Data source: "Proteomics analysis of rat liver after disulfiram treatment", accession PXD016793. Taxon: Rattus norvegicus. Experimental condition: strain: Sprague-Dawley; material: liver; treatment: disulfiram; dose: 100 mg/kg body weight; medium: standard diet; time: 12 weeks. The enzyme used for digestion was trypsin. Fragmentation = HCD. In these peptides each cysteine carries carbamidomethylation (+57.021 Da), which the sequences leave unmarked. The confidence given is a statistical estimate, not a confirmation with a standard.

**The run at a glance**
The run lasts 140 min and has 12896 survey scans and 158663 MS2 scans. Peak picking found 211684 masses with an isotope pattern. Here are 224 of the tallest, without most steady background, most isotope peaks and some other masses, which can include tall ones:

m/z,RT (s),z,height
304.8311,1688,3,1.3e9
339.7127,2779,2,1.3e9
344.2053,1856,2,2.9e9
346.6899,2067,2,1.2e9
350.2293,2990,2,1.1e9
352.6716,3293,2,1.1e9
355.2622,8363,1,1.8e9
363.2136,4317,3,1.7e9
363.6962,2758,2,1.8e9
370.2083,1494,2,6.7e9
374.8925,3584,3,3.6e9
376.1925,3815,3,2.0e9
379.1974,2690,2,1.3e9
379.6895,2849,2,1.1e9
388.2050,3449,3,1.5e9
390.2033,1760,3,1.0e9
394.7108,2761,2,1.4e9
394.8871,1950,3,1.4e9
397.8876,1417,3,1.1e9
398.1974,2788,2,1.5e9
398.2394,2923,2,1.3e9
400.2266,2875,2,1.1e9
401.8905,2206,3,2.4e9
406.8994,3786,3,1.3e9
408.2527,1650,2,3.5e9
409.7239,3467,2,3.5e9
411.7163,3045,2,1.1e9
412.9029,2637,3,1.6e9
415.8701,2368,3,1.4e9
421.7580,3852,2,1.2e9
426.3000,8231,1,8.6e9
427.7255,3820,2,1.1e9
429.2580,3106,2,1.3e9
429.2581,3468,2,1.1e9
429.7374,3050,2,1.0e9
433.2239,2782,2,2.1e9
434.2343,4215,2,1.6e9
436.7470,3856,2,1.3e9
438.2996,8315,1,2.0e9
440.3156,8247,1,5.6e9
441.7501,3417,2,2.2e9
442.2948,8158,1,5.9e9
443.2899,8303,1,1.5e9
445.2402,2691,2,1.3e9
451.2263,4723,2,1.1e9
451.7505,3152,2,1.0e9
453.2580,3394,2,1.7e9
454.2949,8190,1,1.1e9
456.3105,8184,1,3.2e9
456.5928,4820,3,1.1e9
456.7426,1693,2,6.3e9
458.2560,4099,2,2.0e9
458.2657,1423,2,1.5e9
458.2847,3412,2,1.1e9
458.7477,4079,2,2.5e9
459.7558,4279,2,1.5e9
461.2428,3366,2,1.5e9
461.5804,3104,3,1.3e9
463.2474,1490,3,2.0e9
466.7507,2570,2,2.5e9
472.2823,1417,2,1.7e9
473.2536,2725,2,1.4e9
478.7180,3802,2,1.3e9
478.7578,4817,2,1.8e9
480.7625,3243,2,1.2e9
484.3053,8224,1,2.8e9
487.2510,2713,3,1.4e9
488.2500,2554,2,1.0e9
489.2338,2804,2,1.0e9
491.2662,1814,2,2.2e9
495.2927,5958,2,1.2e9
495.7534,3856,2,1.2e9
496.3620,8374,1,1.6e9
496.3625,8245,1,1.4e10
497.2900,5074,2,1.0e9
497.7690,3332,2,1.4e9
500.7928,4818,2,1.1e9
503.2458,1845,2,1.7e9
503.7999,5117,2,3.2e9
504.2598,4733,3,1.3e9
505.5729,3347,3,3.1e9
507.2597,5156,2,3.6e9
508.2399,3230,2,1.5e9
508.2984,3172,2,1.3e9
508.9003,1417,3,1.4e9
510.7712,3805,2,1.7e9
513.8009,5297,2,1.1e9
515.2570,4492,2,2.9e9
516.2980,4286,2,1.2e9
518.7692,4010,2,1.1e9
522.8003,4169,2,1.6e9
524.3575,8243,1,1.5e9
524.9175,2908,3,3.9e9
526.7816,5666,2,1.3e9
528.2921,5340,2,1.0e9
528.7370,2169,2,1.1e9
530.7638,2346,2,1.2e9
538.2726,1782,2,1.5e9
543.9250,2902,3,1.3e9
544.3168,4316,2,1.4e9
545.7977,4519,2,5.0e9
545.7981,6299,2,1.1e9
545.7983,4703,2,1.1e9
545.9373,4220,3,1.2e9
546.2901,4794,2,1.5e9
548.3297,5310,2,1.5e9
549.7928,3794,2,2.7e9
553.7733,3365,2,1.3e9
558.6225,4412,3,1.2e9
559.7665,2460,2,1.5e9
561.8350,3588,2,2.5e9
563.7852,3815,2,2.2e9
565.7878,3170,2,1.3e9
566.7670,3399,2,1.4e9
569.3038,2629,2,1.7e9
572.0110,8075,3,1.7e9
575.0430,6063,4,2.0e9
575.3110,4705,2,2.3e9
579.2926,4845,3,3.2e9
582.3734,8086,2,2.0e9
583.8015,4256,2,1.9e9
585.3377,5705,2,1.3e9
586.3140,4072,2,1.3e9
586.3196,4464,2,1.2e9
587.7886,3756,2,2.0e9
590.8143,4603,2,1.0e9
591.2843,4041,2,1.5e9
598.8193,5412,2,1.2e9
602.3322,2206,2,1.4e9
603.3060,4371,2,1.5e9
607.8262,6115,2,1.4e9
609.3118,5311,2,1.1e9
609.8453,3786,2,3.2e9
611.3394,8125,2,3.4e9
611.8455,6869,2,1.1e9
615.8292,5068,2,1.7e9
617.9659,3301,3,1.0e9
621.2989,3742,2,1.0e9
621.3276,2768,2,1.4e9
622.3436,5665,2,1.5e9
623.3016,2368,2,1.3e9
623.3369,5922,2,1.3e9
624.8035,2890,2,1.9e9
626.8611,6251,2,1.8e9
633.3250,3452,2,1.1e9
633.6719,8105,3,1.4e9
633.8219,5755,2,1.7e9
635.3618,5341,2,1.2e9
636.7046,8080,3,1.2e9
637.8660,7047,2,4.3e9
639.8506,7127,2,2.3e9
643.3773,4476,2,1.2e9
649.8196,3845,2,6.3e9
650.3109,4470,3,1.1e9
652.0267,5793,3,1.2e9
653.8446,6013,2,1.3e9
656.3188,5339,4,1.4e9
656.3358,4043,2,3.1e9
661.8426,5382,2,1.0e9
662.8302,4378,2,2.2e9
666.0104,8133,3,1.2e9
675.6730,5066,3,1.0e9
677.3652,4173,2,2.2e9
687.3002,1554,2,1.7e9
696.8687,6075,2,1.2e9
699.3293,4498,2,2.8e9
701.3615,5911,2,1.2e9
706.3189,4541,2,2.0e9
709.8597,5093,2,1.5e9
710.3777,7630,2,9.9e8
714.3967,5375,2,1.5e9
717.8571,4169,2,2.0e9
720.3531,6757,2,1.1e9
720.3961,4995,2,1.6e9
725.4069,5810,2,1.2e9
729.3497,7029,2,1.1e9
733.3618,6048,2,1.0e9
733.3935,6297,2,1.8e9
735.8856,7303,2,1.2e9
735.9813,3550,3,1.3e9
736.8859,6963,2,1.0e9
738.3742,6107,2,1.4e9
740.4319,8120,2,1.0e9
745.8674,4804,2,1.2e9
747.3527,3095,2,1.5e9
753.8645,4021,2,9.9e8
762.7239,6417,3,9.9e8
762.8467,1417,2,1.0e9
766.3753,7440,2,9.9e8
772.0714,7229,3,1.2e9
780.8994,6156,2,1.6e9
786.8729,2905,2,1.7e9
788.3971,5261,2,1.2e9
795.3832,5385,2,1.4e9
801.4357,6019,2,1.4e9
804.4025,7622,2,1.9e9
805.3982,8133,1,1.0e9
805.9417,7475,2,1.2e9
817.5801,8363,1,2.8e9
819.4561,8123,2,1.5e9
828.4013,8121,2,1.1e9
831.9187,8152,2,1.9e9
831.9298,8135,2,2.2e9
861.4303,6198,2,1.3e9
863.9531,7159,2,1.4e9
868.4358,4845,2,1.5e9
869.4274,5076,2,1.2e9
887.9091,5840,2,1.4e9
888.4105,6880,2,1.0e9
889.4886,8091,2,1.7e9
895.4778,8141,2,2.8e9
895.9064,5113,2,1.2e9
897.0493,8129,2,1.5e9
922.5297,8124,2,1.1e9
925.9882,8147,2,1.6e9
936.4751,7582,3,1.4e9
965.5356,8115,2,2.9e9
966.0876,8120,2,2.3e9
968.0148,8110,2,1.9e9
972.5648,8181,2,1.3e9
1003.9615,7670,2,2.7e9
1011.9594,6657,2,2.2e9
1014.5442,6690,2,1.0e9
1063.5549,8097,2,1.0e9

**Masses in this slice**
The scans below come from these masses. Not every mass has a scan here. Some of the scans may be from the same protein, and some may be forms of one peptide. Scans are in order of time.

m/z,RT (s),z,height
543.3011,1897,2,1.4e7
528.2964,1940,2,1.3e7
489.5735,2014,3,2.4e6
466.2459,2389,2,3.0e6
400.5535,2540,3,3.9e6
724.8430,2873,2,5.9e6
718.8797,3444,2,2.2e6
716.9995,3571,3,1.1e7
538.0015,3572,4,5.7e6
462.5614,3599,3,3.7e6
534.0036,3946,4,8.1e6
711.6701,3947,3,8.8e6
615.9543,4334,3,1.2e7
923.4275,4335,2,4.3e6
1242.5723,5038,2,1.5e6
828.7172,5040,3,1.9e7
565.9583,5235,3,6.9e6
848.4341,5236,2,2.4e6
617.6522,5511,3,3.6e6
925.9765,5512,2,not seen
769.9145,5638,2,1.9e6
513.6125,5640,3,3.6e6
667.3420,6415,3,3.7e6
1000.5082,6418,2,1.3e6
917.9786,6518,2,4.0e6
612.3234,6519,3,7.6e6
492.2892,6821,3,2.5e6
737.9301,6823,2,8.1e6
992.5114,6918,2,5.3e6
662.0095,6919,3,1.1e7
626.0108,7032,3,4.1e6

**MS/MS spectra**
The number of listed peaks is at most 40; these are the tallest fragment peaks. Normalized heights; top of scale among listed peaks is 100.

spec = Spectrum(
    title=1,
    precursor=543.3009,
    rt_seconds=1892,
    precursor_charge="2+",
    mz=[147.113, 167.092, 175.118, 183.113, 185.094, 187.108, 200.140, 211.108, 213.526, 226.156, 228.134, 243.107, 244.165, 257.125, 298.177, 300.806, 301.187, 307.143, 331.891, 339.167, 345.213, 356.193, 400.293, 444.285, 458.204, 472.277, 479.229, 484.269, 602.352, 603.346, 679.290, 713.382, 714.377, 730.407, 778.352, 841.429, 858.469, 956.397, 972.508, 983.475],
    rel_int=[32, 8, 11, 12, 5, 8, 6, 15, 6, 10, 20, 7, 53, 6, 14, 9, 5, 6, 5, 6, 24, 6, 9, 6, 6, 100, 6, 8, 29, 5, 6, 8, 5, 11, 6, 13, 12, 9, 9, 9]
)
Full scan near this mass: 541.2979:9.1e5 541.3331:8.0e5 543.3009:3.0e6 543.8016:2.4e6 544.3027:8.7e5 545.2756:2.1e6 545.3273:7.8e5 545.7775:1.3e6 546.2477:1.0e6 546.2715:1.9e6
Proposed peptides:
1) LNQQGTVTPK - high
Source protein: a variant or close relative of SEC14-like protein 2 (Sec14l2, Q99MS0)
Ion assignments: y1 (147.113), a2 (200.140), b2-NH3 (211.108), y2-H2O (226.156), b2 (228.134), internal NQ (243.107), y2 (244.165), internal QQ (257.125), internal VTP (298.177), b3-NH3 (339.167), y3 (345.213), b3 (356.193), y4 (444.285), y6 (602.352), y7-NH3 (713.382), y7 (730.407), y8-NH3 (841.429), y8 (858.469), y9 (972.508)

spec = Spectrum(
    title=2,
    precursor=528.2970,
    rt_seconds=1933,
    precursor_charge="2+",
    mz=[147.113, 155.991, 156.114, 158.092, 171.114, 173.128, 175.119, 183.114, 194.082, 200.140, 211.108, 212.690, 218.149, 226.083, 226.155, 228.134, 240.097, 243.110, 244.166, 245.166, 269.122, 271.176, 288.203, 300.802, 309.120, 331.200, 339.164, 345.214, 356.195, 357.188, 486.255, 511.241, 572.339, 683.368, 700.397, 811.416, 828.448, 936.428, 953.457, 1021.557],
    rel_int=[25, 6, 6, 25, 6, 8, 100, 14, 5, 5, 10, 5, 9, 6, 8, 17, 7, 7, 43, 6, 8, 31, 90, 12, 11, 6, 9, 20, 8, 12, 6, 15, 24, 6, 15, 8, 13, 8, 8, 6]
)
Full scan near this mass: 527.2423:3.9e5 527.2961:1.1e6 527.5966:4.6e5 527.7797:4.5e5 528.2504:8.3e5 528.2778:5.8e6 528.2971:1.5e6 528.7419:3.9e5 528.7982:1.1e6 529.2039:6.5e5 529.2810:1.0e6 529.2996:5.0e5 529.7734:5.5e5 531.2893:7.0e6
Proposed peptides:
1) LNQQGAVTPK - high
Source protein: SEC14-like protein 2 (Sec14l2, Q99MS0)
Ion assignments: y1 (147.113), a2 (200.140), b2-NH3 (211.108), y2-H2O (226.155), b2 (228.134), y2 (244.166), b3-NH3 (339.164), y3 (345.214), b3 (356.195), y6 (572.339), y7-NH3 (683.368), y7 (700.397), y8 (828.448)

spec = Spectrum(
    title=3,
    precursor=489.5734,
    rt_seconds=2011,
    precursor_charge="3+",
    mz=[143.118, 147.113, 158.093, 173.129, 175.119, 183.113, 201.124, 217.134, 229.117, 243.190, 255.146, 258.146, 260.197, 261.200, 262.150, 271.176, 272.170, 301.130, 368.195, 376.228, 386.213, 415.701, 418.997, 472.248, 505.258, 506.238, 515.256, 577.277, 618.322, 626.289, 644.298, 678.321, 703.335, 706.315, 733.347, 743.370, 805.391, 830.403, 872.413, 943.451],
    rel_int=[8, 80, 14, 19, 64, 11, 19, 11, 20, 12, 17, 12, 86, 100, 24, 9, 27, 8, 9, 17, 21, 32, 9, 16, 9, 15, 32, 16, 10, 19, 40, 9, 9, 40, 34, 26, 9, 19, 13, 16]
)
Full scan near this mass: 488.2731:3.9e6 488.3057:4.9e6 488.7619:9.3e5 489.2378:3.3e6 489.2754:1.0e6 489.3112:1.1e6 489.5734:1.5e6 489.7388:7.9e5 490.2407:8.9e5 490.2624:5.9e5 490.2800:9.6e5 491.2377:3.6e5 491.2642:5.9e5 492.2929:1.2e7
Proposed peptides:
1) QGTVHAEVEENPR selected as M+1 - high
Source protein: Mitochondrial import inner membrane translocase subunit Tim21 (Timm21, Q5U2X7)
Ion assignments: a2 (158.093), internal TV-CO (173.129), y1 (175.119), internal TV-H2O (183.113), internal TV (201.124), internal EV (229.117), y2-NH3 (255.146), internal GTV (258.146), y2 (272.170), b4-H2O (368.195), y3 (386.213), b5-H2O (505.258), b5-NH3 (506.238), y4 (515.256), b6-NH3 (577.277), y5-H2O (626.289), y5 (644.298), b7-NH3 (706.315), y6 (743.370), b8-NH3 (805.391), y7 (872.413), y8 (943.451)

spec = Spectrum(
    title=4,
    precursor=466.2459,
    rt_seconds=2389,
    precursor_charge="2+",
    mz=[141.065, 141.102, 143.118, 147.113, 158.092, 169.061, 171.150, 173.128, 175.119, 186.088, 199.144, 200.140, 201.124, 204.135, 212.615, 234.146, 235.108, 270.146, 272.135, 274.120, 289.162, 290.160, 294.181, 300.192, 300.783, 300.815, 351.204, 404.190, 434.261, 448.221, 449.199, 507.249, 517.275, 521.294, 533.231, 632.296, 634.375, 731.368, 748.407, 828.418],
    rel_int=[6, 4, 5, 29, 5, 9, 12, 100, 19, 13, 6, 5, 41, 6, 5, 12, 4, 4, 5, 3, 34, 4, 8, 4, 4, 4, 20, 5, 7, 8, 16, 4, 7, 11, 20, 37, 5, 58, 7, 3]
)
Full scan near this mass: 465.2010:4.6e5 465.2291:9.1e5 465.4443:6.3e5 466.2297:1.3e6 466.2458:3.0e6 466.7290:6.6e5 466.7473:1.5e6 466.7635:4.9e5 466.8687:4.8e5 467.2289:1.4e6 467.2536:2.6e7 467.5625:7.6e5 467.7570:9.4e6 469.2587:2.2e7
Proposed peptides:
1) SIVVEDNR - high
Source protein: Mitochondrial import inner membrane translocase subunit Tim21 (Timm21, Q5U2X7)
Ion assignments: y1-NH3 (158.092), internal VV-CO (171.150), a2 (173.128), y1 (175.119), internal VV (199.144), b2 (201.124), y2-NH3 (272.135), y2 (289.162), b3 (300.192), y3 (404.190), y4 (533.231), y5 (632.296), y6 (731.368)

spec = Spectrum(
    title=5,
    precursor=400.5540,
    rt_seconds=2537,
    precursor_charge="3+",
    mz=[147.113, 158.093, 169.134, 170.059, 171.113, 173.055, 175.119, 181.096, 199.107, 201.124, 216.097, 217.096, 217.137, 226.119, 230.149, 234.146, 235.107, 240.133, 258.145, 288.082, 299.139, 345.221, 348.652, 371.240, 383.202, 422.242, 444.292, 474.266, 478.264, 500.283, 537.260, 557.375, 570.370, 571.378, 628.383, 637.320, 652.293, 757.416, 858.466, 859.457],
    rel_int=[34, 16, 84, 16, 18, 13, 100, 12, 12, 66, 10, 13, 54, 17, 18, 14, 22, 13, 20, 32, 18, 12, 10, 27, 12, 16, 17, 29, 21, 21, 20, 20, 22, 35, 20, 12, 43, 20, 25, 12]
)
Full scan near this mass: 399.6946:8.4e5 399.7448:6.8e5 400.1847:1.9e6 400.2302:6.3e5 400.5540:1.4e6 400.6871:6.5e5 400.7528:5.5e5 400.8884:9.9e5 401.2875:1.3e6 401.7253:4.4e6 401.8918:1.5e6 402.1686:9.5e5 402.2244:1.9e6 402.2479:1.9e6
Proposed peptides:
1) IMPTEKEPVR - high
Source protein: Sodium-coupled neutral amino acid transporter 3 (Slc38a3, Q9JHZ9)
Ion assignments: y1-NH3 (158.093), y1 (175.119), a2 (217.137), y3 (371.240), y8++ (478.264), y4 (500.283), y5 (628.383), y6 (757.416), y7 (858.466)

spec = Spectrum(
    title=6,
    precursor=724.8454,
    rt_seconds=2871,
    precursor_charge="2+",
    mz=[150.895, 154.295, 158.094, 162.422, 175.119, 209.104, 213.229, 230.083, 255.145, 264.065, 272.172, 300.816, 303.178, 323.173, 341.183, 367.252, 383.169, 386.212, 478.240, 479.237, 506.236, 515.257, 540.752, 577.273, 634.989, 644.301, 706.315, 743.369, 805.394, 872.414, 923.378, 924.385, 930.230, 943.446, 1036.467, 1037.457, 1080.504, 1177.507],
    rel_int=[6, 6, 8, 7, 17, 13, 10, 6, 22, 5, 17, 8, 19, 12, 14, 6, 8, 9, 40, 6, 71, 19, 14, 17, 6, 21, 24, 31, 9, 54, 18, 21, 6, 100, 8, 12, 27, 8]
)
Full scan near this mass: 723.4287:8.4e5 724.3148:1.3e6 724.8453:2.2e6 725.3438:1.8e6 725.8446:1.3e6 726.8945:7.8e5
Proposed peptides:
1) [-17.0265]-QGTVHAEVEENPR - high
Source protein: Mitochondrial import inner membrane translocase subunit Tim21 (Timm21, Q5U2X7)
Ion assignments: y1-NH3 (158.094), y1 (175.119), internal HA (209.104), y2-NH3 (255.145), y2 (272.172), y3 (386.212), a5 (478.240), b5 (506.236), y4 (515.257), y9++ (540.752), b6 (577.273), y5 (644.301), b7 (706.315), y6 (743.369), y7 (872.414), y8 (943.446), y9 (1080.504), b11 (1177.507)

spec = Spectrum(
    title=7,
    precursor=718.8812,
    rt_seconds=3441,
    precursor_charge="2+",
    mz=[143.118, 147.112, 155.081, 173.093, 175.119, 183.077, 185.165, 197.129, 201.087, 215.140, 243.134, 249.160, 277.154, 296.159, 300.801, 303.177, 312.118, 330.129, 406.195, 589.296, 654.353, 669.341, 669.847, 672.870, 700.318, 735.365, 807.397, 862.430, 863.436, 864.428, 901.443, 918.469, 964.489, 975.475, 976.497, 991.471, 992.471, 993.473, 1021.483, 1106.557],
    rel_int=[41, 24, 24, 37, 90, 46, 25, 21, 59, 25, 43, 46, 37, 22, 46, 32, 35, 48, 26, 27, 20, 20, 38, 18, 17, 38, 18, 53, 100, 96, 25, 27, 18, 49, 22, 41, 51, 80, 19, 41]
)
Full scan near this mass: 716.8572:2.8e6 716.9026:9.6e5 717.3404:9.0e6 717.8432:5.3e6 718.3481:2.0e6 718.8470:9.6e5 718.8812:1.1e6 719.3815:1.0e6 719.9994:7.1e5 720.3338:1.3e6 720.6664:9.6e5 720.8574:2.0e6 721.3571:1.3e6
Proposed peptides: unassigned

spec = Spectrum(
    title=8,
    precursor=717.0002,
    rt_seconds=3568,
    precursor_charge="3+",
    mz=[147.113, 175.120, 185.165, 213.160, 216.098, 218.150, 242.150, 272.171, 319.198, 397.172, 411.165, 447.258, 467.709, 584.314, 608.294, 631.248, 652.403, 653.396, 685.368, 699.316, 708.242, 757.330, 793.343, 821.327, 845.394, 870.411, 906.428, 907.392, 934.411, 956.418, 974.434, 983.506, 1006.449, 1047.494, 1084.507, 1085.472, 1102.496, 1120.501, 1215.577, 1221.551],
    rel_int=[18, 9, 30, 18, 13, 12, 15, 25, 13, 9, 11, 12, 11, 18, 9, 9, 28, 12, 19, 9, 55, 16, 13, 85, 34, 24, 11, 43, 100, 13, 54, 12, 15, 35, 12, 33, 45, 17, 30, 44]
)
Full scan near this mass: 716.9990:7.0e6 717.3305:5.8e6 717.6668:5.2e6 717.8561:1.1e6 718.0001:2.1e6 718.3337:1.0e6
Proposed peptides:
1) M[+15.9949]RDCELLLQECTHQTAK - high
Source protein: a variant or close relative of SEC14-like protein 2 (Sec14l2, Q99MS0)
Ion assignments: y1 (147.113), y2 (218.150), internal LQ (242.150), y3 (319.198), b6++ (411.165), y4 (447.258), b7++ (467.709), y5 (584.314), y10++ (608.294), y6 (685.368), b5 (708.242), b6-CH4SO (757.330), b6 (821.327), y7 (845.394), b7-CH4SO (870.411), b14-NH3++ (907.392), b7 (934.411), y8-H2O (956.418), y8 (974.434), b8 (1047.494), y9-NH3 (1085.472), y9 (1102.496), y10 (1215.577)

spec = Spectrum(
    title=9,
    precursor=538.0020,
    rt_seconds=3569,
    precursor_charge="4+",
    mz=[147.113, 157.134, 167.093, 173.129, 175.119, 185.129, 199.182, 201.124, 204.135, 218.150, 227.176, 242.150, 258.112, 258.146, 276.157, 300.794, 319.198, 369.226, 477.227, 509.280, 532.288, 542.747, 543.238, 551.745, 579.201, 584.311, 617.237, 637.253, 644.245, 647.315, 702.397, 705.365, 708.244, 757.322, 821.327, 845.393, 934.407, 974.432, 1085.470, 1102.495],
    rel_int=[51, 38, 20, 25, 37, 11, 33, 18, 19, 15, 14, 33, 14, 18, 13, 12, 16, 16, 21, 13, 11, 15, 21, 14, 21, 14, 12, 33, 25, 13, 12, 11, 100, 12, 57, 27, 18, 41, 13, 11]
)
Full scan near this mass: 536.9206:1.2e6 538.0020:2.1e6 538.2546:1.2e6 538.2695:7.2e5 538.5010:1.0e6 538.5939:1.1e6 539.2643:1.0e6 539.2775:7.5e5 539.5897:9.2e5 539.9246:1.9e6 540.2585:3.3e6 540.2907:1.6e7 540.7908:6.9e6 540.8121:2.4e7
Same neutral mass as scan 8, in a different charge state and at about the same time. Shared peaks include that scan's b7, y1, y2, y3, y5, y7, y8 and y9.
Proposed peptides:
1) M[+15.9949]RDCELLLQECTHQTAK - high
Source protein: a variant or close relative of SEC14-like protein 2 (Sec14l2, Q99MS0)
Ion assignments: y1 (147.113), internal LL-CO (199.182), y2-NH3 (201.124), y2 (218.150), internal LL (227.176), internal LQ (242.150), y3 (319.198), y9-H2O++ (542.747), y9-NH3++ (543.238), y9++ (551.745), b4 (579.201), y5 (584.311), b5-CH4SO (644.245), b5 (708.244), b6 (821.327), y7 (845.393), b7 (934.407), y8 (974.432), y9-NH3 (1085.470), y9 (1102.495)

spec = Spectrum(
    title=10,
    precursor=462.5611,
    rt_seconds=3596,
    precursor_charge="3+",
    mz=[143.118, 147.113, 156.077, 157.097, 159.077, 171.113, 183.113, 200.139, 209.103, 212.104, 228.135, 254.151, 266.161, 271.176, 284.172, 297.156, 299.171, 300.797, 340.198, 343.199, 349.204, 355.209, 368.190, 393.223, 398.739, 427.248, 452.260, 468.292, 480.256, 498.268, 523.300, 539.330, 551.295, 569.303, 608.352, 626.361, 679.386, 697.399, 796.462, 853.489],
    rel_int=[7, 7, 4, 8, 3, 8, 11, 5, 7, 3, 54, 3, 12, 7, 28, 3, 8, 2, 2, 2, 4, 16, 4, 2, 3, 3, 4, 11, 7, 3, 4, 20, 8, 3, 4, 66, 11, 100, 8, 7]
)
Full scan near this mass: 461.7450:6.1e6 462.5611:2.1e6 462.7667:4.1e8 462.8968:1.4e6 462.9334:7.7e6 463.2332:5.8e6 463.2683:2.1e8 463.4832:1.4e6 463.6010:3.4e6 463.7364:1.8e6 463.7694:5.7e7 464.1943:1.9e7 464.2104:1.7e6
Proposed peptides:
1) INSLMDEDIAHK - medium
Source protein: Glutamate receptor ionotropic, delta-1 (Grid1, Q62640), if the peptide is right
Ion assignments: y1 (147.113), a2 (200.139), b2 (228.135), y2-H2O (266.161), y2 (284.172), b3-H2O (297.156), y3 (355.209), y4 (468.292)

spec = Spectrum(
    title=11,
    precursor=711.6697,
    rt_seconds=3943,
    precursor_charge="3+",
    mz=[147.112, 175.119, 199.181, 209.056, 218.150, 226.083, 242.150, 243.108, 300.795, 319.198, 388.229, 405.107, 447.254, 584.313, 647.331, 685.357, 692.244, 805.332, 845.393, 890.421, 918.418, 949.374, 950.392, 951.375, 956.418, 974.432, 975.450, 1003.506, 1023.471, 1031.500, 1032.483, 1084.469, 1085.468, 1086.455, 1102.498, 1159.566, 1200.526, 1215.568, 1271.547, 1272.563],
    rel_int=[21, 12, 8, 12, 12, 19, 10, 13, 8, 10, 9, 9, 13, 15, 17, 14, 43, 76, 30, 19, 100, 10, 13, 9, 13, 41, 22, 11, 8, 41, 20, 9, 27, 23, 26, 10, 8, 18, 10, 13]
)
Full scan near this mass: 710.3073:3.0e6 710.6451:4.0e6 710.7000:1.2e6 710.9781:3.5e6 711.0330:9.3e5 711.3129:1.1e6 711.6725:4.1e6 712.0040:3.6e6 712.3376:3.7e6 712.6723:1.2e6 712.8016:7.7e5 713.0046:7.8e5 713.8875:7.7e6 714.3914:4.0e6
Compared with scan 8, this peptide measures about 15.99 Da lighter. Recurring here: scan 8's y3, y4, y5, y6, y7, y8, y9 and y10. Moved by the same mass: scan 8's b5 to 692.244, b6 to 805.332, b7 to 918.418, b8 to 1031.500.
Proposed peptides:
1) MRDCELLLQECTHQTAK - high
Source protein: a variant or close relative of SEC14-like protein 2 (Sec14l2, Q99MS0)
Ion assignments: y1 (147.112), y2 (218.150), internal LQ (242.150), y3 (319.198), internal DCE (405.107), y4 (447.254), y5 (584.313), y6 (685.357), b5 (692.244), b6 (805.332), y7 (845.393), a7 (890.421), b7 (918.418), y8-H2O (956.418), y8 (974.432), a8 (1003.506), b8 (1031.500), y9-H2O (1084.469), y9-NH3 (1085.468), y9 (1102.498), b9 (1159.566), y10 (1215.568)

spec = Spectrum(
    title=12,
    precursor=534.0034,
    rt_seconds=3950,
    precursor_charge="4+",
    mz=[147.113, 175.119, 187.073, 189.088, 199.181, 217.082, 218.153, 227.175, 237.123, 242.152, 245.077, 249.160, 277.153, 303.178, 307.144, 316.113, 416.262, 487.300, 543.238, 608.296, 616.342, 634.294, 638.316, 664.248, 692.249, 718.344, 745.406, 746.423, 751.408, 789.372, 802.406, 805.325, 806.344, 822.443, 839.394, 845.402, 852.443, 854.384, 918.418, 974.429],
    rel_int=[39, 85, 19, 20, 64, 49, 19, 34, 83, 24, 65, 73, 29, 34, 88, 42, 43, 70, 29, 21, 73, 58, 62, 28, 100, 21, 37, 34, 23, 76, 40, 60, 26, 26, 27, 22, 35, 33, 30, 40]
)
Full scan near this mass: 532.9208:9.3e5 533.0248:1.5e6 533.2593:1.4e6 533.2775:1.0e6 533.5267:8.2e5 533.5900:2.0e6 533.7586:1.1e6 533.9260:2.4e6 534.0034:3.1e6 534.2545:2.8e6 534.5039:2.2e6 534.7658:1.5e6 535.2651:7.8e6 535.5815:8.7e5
Same neutral mass as scan 11, at another charge and at about the same time. Recurring here: that scan's b5, b6, b7, y1, y2, y7 and y8.
Proposed peptides:
1) MRDCELLLQECTHQTAK - fairly high
Source protein: a variant or close relative of SEC14-like protein 2 (Sec14l2, Q99MS0)
Ion assignments: y1 (147.113), y2 (218.153), y9-NH3++ (543.238), y10++ (608.296), b5 (692.249), b6 (805.325), y7 (845.402), b7 (918.418), y8 (974.429)

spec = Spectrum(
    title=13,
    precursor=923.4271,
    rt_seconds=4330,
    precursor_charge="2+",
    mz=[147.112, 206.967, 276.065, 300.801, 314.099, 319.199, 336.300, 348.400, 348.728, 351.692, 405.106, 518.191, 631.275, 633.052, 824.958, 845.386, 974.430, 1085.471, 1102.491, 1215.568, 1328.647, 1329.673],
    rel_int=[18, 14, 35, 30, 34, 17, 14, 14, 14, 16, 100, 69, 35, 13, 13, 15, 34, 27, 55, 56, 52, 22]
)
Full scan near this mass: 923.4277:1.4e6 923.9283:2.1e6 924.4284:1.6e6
Relative to scan 12, the neutral mass is about 287.14 Da lighter. The peaks in common include scan 12's y1, y7 and y8. Moved by the same mass: that scan's b5 to 405.106 (b3 here), b6 to 518.191 (b4 here), b7 to 631.275 (b5 here).
Proposed peptides:
1) DCELLLQECTHQTAK - high
Source protein: a variant or close relative of SEC14-like protein 2 (Sec14l2, Q99MS0)
Ion assignments: y1 (147.112), b2 (276.065), y3 (319.199), b3 (405.106), b4 (518.191), b5 (631.275), y7 (845.386), y8 (974.430), y9-NH3 (1085.471), y9 (1102.491), y10 (1215.568), y11 (1328.647)

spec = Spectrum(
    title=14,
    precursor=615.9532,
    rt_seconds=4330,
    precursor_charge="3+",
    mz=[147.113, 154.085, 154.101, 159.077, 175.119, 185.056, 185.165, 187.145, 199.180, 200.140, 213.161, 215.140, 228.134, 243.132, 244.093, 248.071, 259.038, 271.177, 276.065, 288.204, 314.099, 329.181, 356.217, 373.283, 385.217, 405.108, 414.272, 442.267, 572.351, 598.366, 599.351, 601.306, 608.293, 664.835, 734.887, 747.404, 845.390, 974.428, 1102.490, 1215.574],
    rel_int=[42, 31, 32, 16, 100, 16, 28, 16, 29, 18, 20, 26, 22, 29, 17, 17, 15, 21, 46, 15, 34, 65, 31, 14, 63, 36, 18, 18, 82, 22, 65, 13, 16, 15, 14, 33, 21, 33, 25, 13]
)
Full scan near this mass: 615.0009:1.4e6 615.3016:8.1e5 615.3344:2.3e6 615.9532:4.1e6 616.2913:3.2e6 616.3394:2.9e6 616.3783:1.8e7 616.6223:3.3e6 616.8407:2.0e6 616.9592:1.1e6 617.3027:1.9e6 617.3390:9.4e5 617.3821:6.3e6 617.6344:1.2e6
Same neutral mass as scan 13, in a different charge state and at about the same time. Shared peaks include scan 13's b2, b3, y1, y7, y8, y9 and y10.
Proposed peptides:
1) DCELLLQECTHQTAK - high
Source protein: a variant or close relative of SEC14-like protein 2 (Sec14l2, Q99MS0)
Ion assignments: y1 (147.113), y2-H2O (200.140), a2 (248.071), b2 (276.065), internal ELL (356.217), b3 (405.108), y10++ (608.293), y11++ (664.835), y7 (845.390), y8 (974.428), y9 (1102.490), y10 (1215.574)

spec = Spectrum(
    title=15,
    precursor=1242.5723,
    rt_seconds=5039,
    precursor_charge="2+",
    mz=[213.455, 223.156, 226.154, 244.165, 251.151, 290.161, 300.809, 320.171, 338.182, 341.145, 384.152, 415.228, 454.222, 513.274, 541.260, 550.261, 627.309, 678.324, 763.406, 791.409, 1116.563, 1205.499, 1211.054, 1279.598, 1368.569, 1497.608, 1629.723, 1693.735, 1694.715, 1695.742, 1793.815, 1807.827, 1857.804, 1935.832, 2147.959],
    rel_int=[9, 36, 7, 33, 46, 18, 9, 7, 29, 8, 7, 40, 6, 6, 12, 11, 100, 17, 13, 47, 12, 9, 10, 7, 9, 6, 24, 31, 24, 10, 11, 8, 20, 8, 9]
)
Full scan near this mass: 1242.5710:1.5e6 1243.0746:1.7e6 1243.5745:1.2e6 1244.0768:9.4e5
Proposed peptides:
1) HISPDQLPVEYGGTM[+15.9949]TDPDGNPK - high
Source protein: SEC14-like protein 2 (Sec14l2, Q99MS0)
Ion assignments: a2 (223.156), y2-H2O (226.154), y2 (244.165), b2 (251.151), b3-H2O (320.171), b3 (338.182), internal PDQ (341.145), internal PDGN (384.152), y4 (415.228), b5 (550.261), y6 (627.309), b6 (678.324), a7 (763.406), b7 (791.409), b10 (1116.563), y12 (1205.499), y13 (1368.569), y14 (1497.608), y16 (1693.735), b17 (1857.804)

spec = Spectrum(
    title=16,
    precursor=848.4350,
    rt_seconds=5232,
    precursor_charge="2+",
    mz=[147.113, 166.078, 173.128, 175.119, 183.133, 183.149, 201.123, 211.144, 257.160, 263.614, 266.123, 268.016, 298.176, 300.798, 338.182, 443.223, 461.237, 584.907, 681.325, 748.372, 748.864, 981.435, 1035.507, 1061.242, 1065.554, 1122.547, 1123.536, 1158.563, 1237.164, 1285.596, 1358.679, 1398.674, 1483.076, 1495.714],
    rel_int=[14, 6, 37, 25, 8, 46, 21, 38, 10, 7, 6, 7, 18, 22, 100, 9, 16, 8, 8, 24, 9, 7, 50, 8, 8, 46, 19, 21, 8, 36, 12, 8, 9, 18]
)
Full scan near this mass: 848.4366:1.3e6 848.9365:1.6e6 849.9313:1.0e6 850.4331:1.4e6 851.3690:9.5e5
Proposed peptides:
1) SLPIYSPEKVEDYR - high
Source protein: Unconventional myosin-Ib (Myo1b, Q05096)
Ion assignments: a2 (173.128), y1 (175.119), internal LP-CO (183.149), b2 (201.123), internal LP (211.144), b3 (298.176), y2 (338.182), internal PIYS (461.237), y5 (681.325), y12++ (748.372), y8 (1035.507), y9 (1122.547), y10 (1285.596), b12 (1358.679), y11 (1398.674), y12 (1495.714)

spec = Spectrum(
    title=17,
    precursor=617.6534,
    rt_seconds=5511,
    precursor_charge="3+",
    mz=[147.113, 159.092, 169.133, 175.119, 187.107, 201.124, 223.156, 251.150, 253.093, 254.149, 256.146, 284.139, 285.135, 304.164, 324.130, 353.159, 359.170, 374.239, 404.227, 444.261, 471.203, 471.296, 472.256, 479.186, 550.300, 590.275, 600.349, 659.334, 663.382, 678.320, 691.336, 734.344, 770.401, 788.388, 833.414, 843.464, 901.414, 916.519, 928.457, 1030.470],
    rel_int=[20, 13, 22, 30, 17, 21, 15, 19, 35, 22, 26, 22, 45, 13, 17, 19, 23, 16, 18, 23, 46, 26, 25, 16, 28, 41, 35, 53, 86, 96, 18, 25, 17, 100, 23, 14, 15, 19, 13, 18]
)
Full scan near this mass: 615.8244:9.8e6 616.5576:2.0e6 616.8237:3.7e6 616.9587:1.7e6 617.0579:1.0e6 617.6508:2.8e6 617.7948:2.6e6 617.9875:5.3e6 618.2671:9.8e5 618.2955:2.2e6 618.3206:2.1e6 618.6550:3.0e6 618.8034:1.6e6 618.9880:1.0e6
Proposed peptides:
1) HLEGLLPVGM[+15.9949]PTADTQR - high
Source protein: Sodium-coupled neutral amino acid transporter 3 (Slc38a3, Q9JHZ9)
Ion assignments: y1 (175.119), a2 (223.156), b2 (251.150), internal PVG (254.149), y3 (404.227), b5 (550.300), b6 (663.382), y6 (691.336), y7 (788.388), b9 (916.519)

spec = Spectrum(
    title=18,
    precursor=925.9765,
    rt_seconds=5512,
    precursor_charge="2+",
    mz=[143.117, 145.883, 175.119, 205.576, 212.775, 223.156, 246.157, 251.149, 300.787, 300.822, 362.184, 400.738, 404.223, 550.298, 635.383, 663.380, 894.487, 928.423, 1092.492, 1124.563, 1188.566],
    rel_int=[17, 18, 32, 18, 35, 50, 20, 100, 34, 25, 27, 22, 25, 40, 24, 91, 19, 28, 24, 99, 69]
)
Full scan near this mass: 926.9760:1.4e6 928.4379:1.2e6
The same neutral mass as scan 17, at another charge and at about the same time. Shared peaks include that scan's b2, b5, b6, y1 and y3.
Proposed peptides:
1) HLEGLLPVGM[+15.9949]PTADTQR - fairly high
Source protein: Sodium-coupled neutral amino acid transporter 3 (Slc38a3, Q9JHZ9)
Ion assignments: y1 (175.119), a2 (223.156), b2 (251.149), b3-H2O (362.184), y3 (404.223), b5 (550.298), a6 (635.383), b6 (663.380), y11-CH4SO (1124.563), y11 (1188.566)

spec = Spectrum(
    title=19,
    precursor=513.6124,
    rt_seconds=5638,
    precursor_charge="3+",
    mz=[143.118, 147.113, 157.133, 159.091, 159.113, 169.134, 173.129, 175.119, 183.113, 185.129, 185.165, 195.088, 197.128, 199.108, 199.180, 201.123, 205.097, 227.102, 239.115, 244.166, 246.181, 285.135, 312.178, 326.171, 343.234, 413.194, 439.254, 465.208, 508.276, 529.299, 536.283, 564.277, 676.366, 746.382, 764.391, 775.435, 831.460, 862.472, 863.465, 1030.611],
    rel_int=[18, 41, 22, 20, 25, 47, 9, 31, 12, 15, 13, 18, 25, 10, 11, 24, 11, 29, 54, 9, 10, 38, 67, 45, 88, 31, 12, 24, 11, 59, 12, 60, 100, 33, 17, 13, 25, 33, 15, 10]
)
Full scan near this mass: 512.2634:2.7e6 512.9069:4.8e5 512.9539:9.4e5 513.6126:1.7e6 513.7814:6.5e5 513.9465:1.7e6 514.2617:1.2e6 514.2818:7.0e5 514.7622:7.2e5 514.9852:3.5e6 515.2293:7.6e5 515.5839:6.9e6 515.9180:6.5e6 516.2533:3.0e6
Proposed peptides:
1) THPEVISVFGEPVK - high
Source protein: Mitochondrial import inner membrane translocase subunit Tim21 (Timm21, Q5U2X7)
Ion assignments: y1 (147.113), internal PV-CO (169.134), internal IS-CO (173.129), internal IS-H2O (183.113), internal PV (197.128), internal PE-CO (199.108), internal IS (201.123), internal FG (205.097), internal PE (227.102), b2 (239.115), y2 (246.181), internal PEV (326.171), y3 (343.234), internal PEVI (439.254), b4 (465.208), y5 (529.299), a5 (536.283), b5 (564.277), y6 (676.366), b7-H2O (746.382), b7 (764.391), y7 (775.435), y8 (862.472), b8 (863.465)

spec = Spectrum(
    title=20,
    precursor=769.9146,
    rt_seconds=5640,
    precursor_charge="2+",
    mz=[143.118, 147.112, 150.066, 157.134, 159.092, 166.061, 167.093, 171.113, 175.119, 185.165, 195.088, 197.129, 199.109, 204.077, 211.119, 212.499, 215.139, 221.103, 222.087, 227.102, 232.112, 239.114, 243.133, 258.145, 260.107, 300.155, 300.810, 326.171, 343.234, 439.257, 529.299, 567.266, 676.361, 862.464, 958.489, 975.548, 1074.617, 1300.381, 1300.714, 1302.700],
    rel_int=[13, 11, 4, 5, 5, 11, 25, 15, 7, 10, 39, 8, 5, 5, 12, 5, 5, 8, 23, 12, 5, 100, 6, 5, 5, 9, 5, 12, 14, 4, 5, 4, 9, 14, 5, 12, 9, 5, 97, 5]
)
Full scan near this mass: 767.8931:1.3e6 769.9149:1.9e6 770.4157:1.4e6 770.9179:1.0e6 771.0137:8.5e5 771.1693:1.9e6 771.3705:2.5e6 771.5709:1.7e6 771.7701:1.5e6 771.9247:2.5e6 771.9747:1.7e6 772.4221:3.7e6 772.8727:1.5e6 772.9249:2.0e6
The same neutral mass as scan 19, at another charge and at about the same time. The peaks in common include scan 19's b2, y1, y3, y5, y6 and y8.
Proposed peptides:
1) THPEVISVFGEPVK - high
Source protein: Mitochondrial import inner membrane translocase subunit Tim21 (Timm21, Q5U2X7)
Ion assignments: y1 (147.112), internal PV (197.129), internal PE-CO (199.109), a2 (211.119), b2-H2O (221.103), internal PE (227.102), b2 (239.114), internal PEV (326.171), y3 (343.234), internal PEVI (439.257), y5 (529.299), y6 (676.361), y8 (862.464), y9 (975.548), y10 (1074.617), y12 (1300.714)

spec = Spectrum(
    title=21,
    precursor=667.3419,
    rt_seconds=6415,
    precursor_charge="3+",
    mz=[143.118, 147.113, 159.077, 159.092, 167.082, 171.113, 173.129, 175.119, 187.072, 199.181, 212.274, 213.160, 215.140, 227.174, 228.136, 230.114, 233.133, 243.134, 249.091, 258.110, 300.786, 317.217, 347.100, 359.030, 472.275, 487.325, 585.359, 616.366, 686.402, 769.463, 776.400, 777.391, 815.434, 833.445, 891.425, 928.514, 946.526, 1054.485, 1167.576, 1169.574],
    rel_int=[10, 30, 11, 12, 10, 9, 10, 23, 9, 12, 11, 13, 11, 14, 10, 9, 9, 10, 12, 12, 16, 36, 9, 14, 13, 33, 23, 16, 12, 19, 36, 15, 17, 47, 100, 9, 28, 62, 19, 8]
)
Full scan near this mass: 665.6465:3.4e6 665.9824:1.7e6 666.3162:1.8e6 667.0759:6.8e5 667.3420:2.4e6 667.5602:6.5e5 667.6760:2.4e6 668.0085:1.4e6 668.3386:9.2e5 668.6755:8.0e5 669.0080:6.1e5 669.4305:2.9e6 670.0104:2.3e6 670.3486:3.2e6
Proposed peptides:
1) KIETITM[+15.9949]IYDCEGLGLK - high
Source protein: SEC14-like protein 2 (Sec14l2, Q99MS0)
Ion assignments: internal GL-CO (143.118), y1 (147.113), internal EG-CO (159.077), internal GL (171.113), internal EG (187.072), internal TI (215.140), internal GLG (228.136), internal IE (243.134), internal TM[+15.9949] (249.091), y3 (317.217), internal CEG (347.100), b4 (472.275), y5 (487.325), b5 (585.359), y6 (616.366), b6 (686.402), y7 (776.400), b7-H2O (815.434), b7 (833.445), y8 (891.425), b8-H2O (928.514), b8 (946.526), y9 (1054.485), y10 (1167.576)

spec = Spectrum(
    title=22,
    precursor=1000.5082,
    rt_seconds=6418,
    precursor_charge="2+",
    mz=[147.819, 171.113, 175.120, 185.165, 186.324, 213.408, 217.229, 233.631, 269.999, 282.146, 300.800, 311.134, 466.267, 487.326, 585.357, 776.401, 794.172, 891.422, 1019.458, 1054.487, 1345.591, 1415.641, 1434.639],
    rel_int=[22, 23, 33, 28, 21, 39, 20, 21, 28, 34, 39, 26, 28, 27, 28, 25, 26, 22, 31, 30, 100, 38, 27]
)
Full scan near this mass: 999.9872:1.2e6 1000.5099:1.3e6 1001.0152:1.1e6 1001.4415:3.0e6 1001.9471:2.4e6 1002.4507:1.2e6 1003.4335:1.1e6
Same neutral mass as scan 21, at another charge and at about the same time. Recurring here: that scan's b5, y5, y7, y8 and y9.
Proposed peptides:
1) KIETITM[+15.9949]IYDCEGLGLK - fairly high
Source protein: SEC14-like protein 2 (Sec14l2, Q99MS0)
Ion assignments: y5 (487.326), b5 (585.357), y7 (776.401), y8 (891.422), y9 (1054.487), y12 (1415.641)

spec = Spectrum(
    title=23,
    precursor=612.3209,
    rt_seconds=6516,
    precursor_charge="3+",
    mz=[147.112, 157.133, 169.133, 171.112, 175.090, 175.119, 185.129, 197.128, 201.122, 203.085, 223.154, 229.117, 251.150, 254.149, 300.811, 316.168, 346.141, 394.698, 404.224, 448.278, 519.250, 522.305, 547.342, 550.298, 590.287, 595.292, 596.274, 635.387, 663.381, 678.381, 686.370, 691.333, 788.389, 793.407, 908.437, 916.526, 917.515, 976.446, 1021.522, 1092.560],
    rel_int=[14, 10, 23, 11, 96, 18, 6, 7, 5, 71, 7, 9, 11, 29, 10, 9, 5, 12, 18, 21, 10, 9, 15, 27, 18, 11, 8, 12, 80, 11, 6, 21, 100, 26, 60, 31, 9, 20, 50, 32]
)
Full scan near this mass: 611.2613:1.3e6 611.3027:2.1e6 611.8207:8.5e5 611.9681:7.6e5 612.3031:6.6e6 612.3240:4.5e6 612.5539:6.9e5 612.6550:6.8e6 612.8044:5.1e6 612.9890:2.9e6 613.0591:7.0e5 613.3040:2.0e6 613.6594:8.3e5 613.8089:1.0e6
Compared with scan 17, this peptide measures about 16.00 Da lighter. Recurring here: scan 17's b2, b5, b6, b9, y1, y3, y6 and y7.
Proposed peptides:
1) HLEGLLPVGMPTADTQR - high
Source protein: Sodium-coupled neutral amino acid transporter 3 (Slc38a3, Q9JHZ9)
Ion assignments: y1 (175.119), a2 (223.154), b2 (251.150), internal PVG (254.149), y7++ (394.698), y3 (404.224), y4 (519.250), a5 (522.305), b5 (550.298), y5 (590.287), a6 (635.387), b6 (663.381), y6 (691.333), y7 (788.389), b9 (916.526), y9 (976.446)

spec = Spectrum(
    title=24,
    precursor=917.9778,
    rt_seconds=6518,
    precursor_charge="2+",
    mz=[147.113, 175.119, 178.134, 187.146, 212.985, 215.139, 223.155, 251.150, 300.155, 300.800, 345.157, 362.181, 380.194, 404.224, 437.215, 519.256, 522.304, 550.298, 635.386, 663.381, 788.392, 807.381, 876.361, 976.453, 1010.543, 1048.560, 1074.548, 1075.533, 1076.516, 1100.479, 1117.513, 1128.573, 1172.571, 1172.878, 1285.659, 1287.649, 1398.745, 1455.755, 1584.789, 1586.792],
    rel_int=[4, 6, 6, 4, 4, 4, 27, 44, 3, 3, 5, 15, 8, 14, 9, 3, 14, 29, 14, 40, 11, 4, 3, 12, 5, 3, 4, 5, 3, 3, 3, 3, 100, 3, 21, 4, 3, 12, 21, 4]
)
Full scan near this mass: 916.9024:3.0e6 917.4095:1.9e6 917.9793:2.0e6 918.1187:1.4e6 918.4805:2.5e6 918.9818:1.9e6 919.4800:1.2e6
Same neutral mass as scan 23, at another charge and at about the same time. Shared peaks include scan 23's b2, b5, b6, y1, y3, y4, y7 and y9.
Proposed peptides:
1) HLEGLLPVGMPTADTQR - high
Source protein: Sodium-coupled neutral amino acid transporter 3 (Slc38a3, Q9JHZ9)
Ion assignments: y1 (175.119), a2 (223.155), b2 (251.150), internal LEG (300.155), b3-H2O (362.181), b3 (380.194), y3 (404.224), b4 (437.215), y4 (519.256), a5 (522.304), b5 (550.298), a6 (635.386), b6 (663.381), y7 (788.392), y9 (976.453), y10 (1075.533), y11 (1172.571), y12 (1285.659), y13 (1398.745), y14 (1455.755), y15 (1584.789)

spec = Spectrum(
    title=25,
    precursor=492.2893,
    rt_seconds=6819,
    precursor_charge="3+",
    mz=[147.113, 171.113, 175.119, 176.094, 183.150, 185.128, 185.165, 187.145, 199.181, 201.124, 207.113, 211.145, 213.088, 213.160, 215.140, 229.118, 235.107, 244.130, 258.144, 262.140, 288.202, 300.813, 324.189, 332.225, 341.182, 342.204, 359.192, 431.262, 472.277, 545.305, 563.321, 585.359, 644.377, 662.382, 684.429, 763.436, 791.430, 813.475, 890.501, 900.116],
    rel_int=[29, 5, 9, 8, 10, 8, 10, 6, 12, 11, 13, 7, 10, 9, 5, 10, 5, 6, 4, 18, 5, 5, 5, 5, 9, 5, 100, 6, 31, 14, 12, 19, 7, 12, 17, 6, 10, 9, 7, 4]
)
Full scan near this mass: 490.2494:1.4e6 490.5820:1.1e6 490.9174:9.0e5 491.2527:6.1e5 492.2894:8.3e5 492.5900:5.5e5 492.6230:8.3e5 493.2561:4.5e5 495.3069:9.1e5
Proposed peptides:
1) KVSFTVEVLLPDK - high
Source protein: SEC14-like protein 2 (Sec14l2, Q99MS0)
Ion assignments: y1 (147.113), internal VL-CO (185.165), internal TV (201.124), internal SF-CO (207.113), b2-NH3 (211.145), internal PD (213.088), internal VL (213.160), internal VE (229.118), internal SF (235.107), y2-H2O (244.130), y2 (262.140), internal EVL-H2O (324.189), y3-H2O (341.182), internal EVL (342.204), y3 (359.192), y4 (472.277), b5-H2O (545.305), b5 (563.321), y5 (585.359), b6-H2O (644.377), b6 (662.382), y6 (684.429), a7 (763.436), b7 (791.430), y7 (813.475), b8 (890.501)

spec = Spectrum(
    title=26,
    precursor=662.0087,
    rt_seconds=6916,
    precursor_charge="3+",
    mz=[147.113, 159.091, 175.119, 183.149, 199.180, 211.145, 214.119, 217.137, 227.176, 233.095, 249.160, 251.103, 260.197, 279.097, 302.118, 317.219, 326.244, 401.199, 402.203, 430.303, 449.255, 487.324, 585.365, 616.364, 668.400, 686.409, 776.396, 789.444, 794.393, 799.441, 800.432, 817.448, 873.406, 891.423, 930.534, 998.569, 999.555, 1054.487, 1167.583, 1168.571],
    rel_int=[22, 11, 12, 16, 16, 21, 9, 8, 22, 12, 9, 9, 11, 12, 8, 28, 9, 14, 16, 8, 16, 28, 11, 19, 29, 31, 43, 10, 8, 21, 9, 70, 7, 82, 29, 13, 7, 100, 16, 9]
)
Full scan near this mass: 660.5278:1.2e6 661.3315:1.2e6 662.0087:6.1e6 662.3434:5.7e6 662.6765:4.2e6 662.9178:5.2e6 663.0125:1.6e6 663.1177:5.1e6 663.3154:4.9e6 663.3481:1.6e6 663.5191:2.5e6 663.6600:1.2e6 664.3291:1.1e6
Against scan 22, this peptide measures about 16.00 Da lighter. The peaks in common include that scan's b5, y5, y7, y8 and y9.
Proposed peptides:
1) KIETITMIYDCEGLGLK - high
Source protein: SEC14-like protein 2 (Sec14l2, Q99MS0)
Ion assignments: y1 (147.113), internal TM (233.095), internal YD-CO (251.103), y2 (260.197), internal YD (279.097), y3 (317.219), y4 (430.303), y5 (487.324), b5 (585.365), y6 (616.364), b6-H2O (668.400), b6 (686.409), y7 (776.396), b7-H2O (799.441), b7 (817.448), y8-H2O (873.406), y8 (891.423), b8 (930.534), y9 (1054.487), y10 (1167.583)

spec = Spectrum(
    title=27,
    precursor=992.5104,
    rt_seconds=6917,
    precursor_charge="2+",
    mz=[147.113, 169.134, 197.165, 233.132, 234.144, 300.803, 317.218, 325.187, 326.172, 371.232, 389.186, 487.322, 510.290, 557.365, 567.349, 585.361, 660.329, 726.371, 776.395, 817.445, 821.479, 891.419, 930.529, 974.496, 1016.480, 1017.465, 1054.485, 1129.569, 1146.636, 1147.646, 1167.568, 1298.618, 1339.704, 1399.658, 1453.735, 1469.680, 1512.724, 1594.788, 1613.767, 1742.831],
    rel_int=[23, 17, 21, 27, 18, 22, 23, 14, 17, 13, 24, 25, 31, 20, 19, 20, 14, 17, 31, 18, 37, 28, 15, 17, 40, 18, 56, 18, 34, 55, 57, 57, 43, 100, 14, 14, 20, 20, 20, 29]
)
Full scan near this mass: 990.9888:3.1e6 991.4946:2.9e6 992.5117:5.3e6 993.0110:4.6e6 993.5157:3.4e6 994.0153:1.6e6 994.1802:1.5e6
The same neutral mass as scan 26, at another charge and at about the same time. Recurring here: scan 26's b8, y1, y3, y5, y7, y8, y9 and y10.
Proposed peptides:
1) KIETITMIYDCEGLGLK - high
Source protein: SEC14-like protein 2 (Sec14l2, Q99MS0)
Ion assignments: y1 (147.113), y3 (317.218), b3 (371.232), y5 (487.322), a5 (557.365), b5-H2O (567.349), b5 (585.361), y7 (776.395), b7 (817.445), y8 (891.419), b8 (930.529), y9 (1054.485), y10 (1167.568), y11 (1298.618), y12 (1399.658), y13 (1512.724), y15 (1742.831)
Probable co-eluting peptide: M[+15.9949]LQGTCGAPIDPTIYLSK, charge 2, m/z 991.00; its peaks: y2 (234.144), b3 (389.186), y4 (510.290), y7 (821.479), y10 (1146.636)

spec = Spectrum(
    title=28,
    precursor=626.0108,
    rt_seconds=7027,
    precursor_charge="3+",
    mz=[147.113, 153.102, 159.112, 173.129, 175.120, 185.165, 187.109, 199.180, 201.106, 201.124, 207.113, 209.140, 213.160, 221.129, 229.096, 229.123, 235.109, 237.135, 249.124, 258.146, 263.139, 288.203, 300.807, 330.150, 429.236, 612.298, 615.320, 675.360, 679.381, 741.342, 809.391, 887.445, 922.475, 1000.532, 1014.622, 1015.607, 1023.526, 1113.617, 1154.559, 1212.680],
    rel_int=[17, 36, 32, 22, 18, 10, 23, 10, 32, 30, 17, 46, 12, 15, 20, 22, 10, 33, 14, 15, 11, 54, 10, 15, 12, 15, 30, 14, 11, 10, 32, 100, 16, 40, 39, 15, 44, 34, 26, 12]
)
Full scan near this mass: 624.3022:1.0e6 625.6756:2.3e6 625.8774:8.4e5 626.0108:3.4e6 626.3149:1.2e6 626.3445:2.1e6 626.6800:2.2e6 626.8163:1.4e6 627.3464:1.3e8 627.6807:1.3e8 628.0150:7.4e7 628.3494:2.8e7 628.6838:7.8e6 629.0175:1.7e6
Proposed peptides:
1) VSFTVEVLLPDKAAEEK selected as M+1 - fairly high
Source protein: SEC14-like protein 2 (Sec14l2, Q99MS0)
Ion assignments: y1 (147.113), a2 (159.112), b2 (187.109), y2-H2O (258.146), internal TVEV (429.236), internal PDKAAE (612.298), y6 (675.360), y8 (887.445), y9 (1000.532), y10 (1113.617), y11 (1212.680)

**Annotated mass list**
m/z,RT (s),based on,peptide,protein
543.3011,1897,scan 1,LNQQGTVTPK,a variant or close relative of Sec14l2
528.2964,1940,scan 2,LNQQGAVTPK,Sec14l2
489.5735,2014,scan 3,QGTVHAEVEENPR selected as M+1,Timm21
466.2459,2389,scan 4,SIVVEDNR,Timm21
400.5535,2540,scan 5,IMPTEKEPVR,Slc38a3
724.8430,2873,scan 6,[-17.0265]-QGTVHAEVEENPR,Timm21
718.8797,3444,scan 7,not assigned,-
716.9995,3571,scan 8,M[+15.9949]RDCELLLQECTHQTAK,a variant or close relative of Sec14l2
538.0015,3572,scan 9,M[+15.9949]RDCELLLQECTHQTAK,a variant or close relative of Sec14l2
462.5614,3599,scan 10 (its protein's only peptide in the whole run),INSLMDEDIAHK (uncertain),"Grid1, if the peptide is right (rests on one peptide)"
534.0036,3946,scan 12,MRDCELLLQECTHQTAK,a variant or close relative of Sec14l2
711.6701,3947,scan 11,MRDCELLLQECTHQTAK,a variant or close relative of Sec14l2
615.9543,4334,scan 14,DCELLLQECTHQTAK,a variant or close relative of Sec14l2
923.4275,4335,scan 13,DCELLLQECTHQTAK,a variant or close relative of Sec14l2
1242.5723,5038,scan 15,HISPDQLPVEYGGTM[+15.9949]TDPDGNPK,Sec14l2
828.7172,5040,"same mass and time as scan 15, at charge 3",HISPDQLPVEYGGTM[+15.9949]TDPDGNPK,Sec14l2
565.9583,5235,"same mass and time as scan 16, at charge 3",SLPIYSPEKVEDYR,Myo1b
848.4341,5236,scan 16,SLPIYSPEKVEDYR,Myo1b
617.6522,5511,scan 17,HLEGLLPVGM[+15.9949]PTADTQR,Slc38a3
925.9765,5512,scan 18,HLEGLLPVGM[+15.9949]PTADTQR,Slc38a3
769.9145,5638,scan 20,THPEVISVFGEPVK,Timm21
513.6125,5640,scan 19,THPEVISVFGEPVK,Timm21
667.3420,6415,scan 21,KIETITM[+15.9949]IYDCEGLGLK,Sec14l2
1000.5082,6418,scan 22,KIETITM[+15.9949]IYDCEGLGLK,Sec14l2
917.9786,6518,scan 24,HLEGLLPVGMPTADTQR,Slc38a3
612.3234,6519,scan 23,HLEGLLPVGMPTADTQR,Slc38a3
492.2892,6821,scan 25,KVSFTVEVLLPDK,Sec14l2
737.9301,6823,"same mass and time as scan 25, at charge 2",KVSFTVEVLLPDK,Sec14l2
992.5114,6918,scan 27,KIETITMIYDCEGLGLK,Sec14l2
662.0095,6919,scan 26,KIETITMIYDCEGLGLK,Sec14l2
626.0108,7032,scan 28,VSFTVEVLLPDKAAEEK selected as M+1,Sec14l2

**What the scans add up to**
- Scans 1, 2, 8, 9, 11, 12, 13, 14, 15, 21, 22, 25, 26, 27 and 28: 8 peptides of SEC14-like protein 2 (Sec14l2, Q99MS0) or of its close relatives.
- Scans 3, 4, 6, 19 and 20: 3 peptides of Mitochondrial import inner membrane translocase subunit Tim21 (Timm21, Q5U2X7). These scans cover residues 150-163, 204-216 and 234-241 of its 245 residues.
- Scans 5, 17, 18, 23 and 24: 2 peptides of Sodium-coupled neutral amino acid transporter 3 (Slc38a3, Q9JHZ9). These scans cover residues 18-34 and 455-464 of its 504 residues.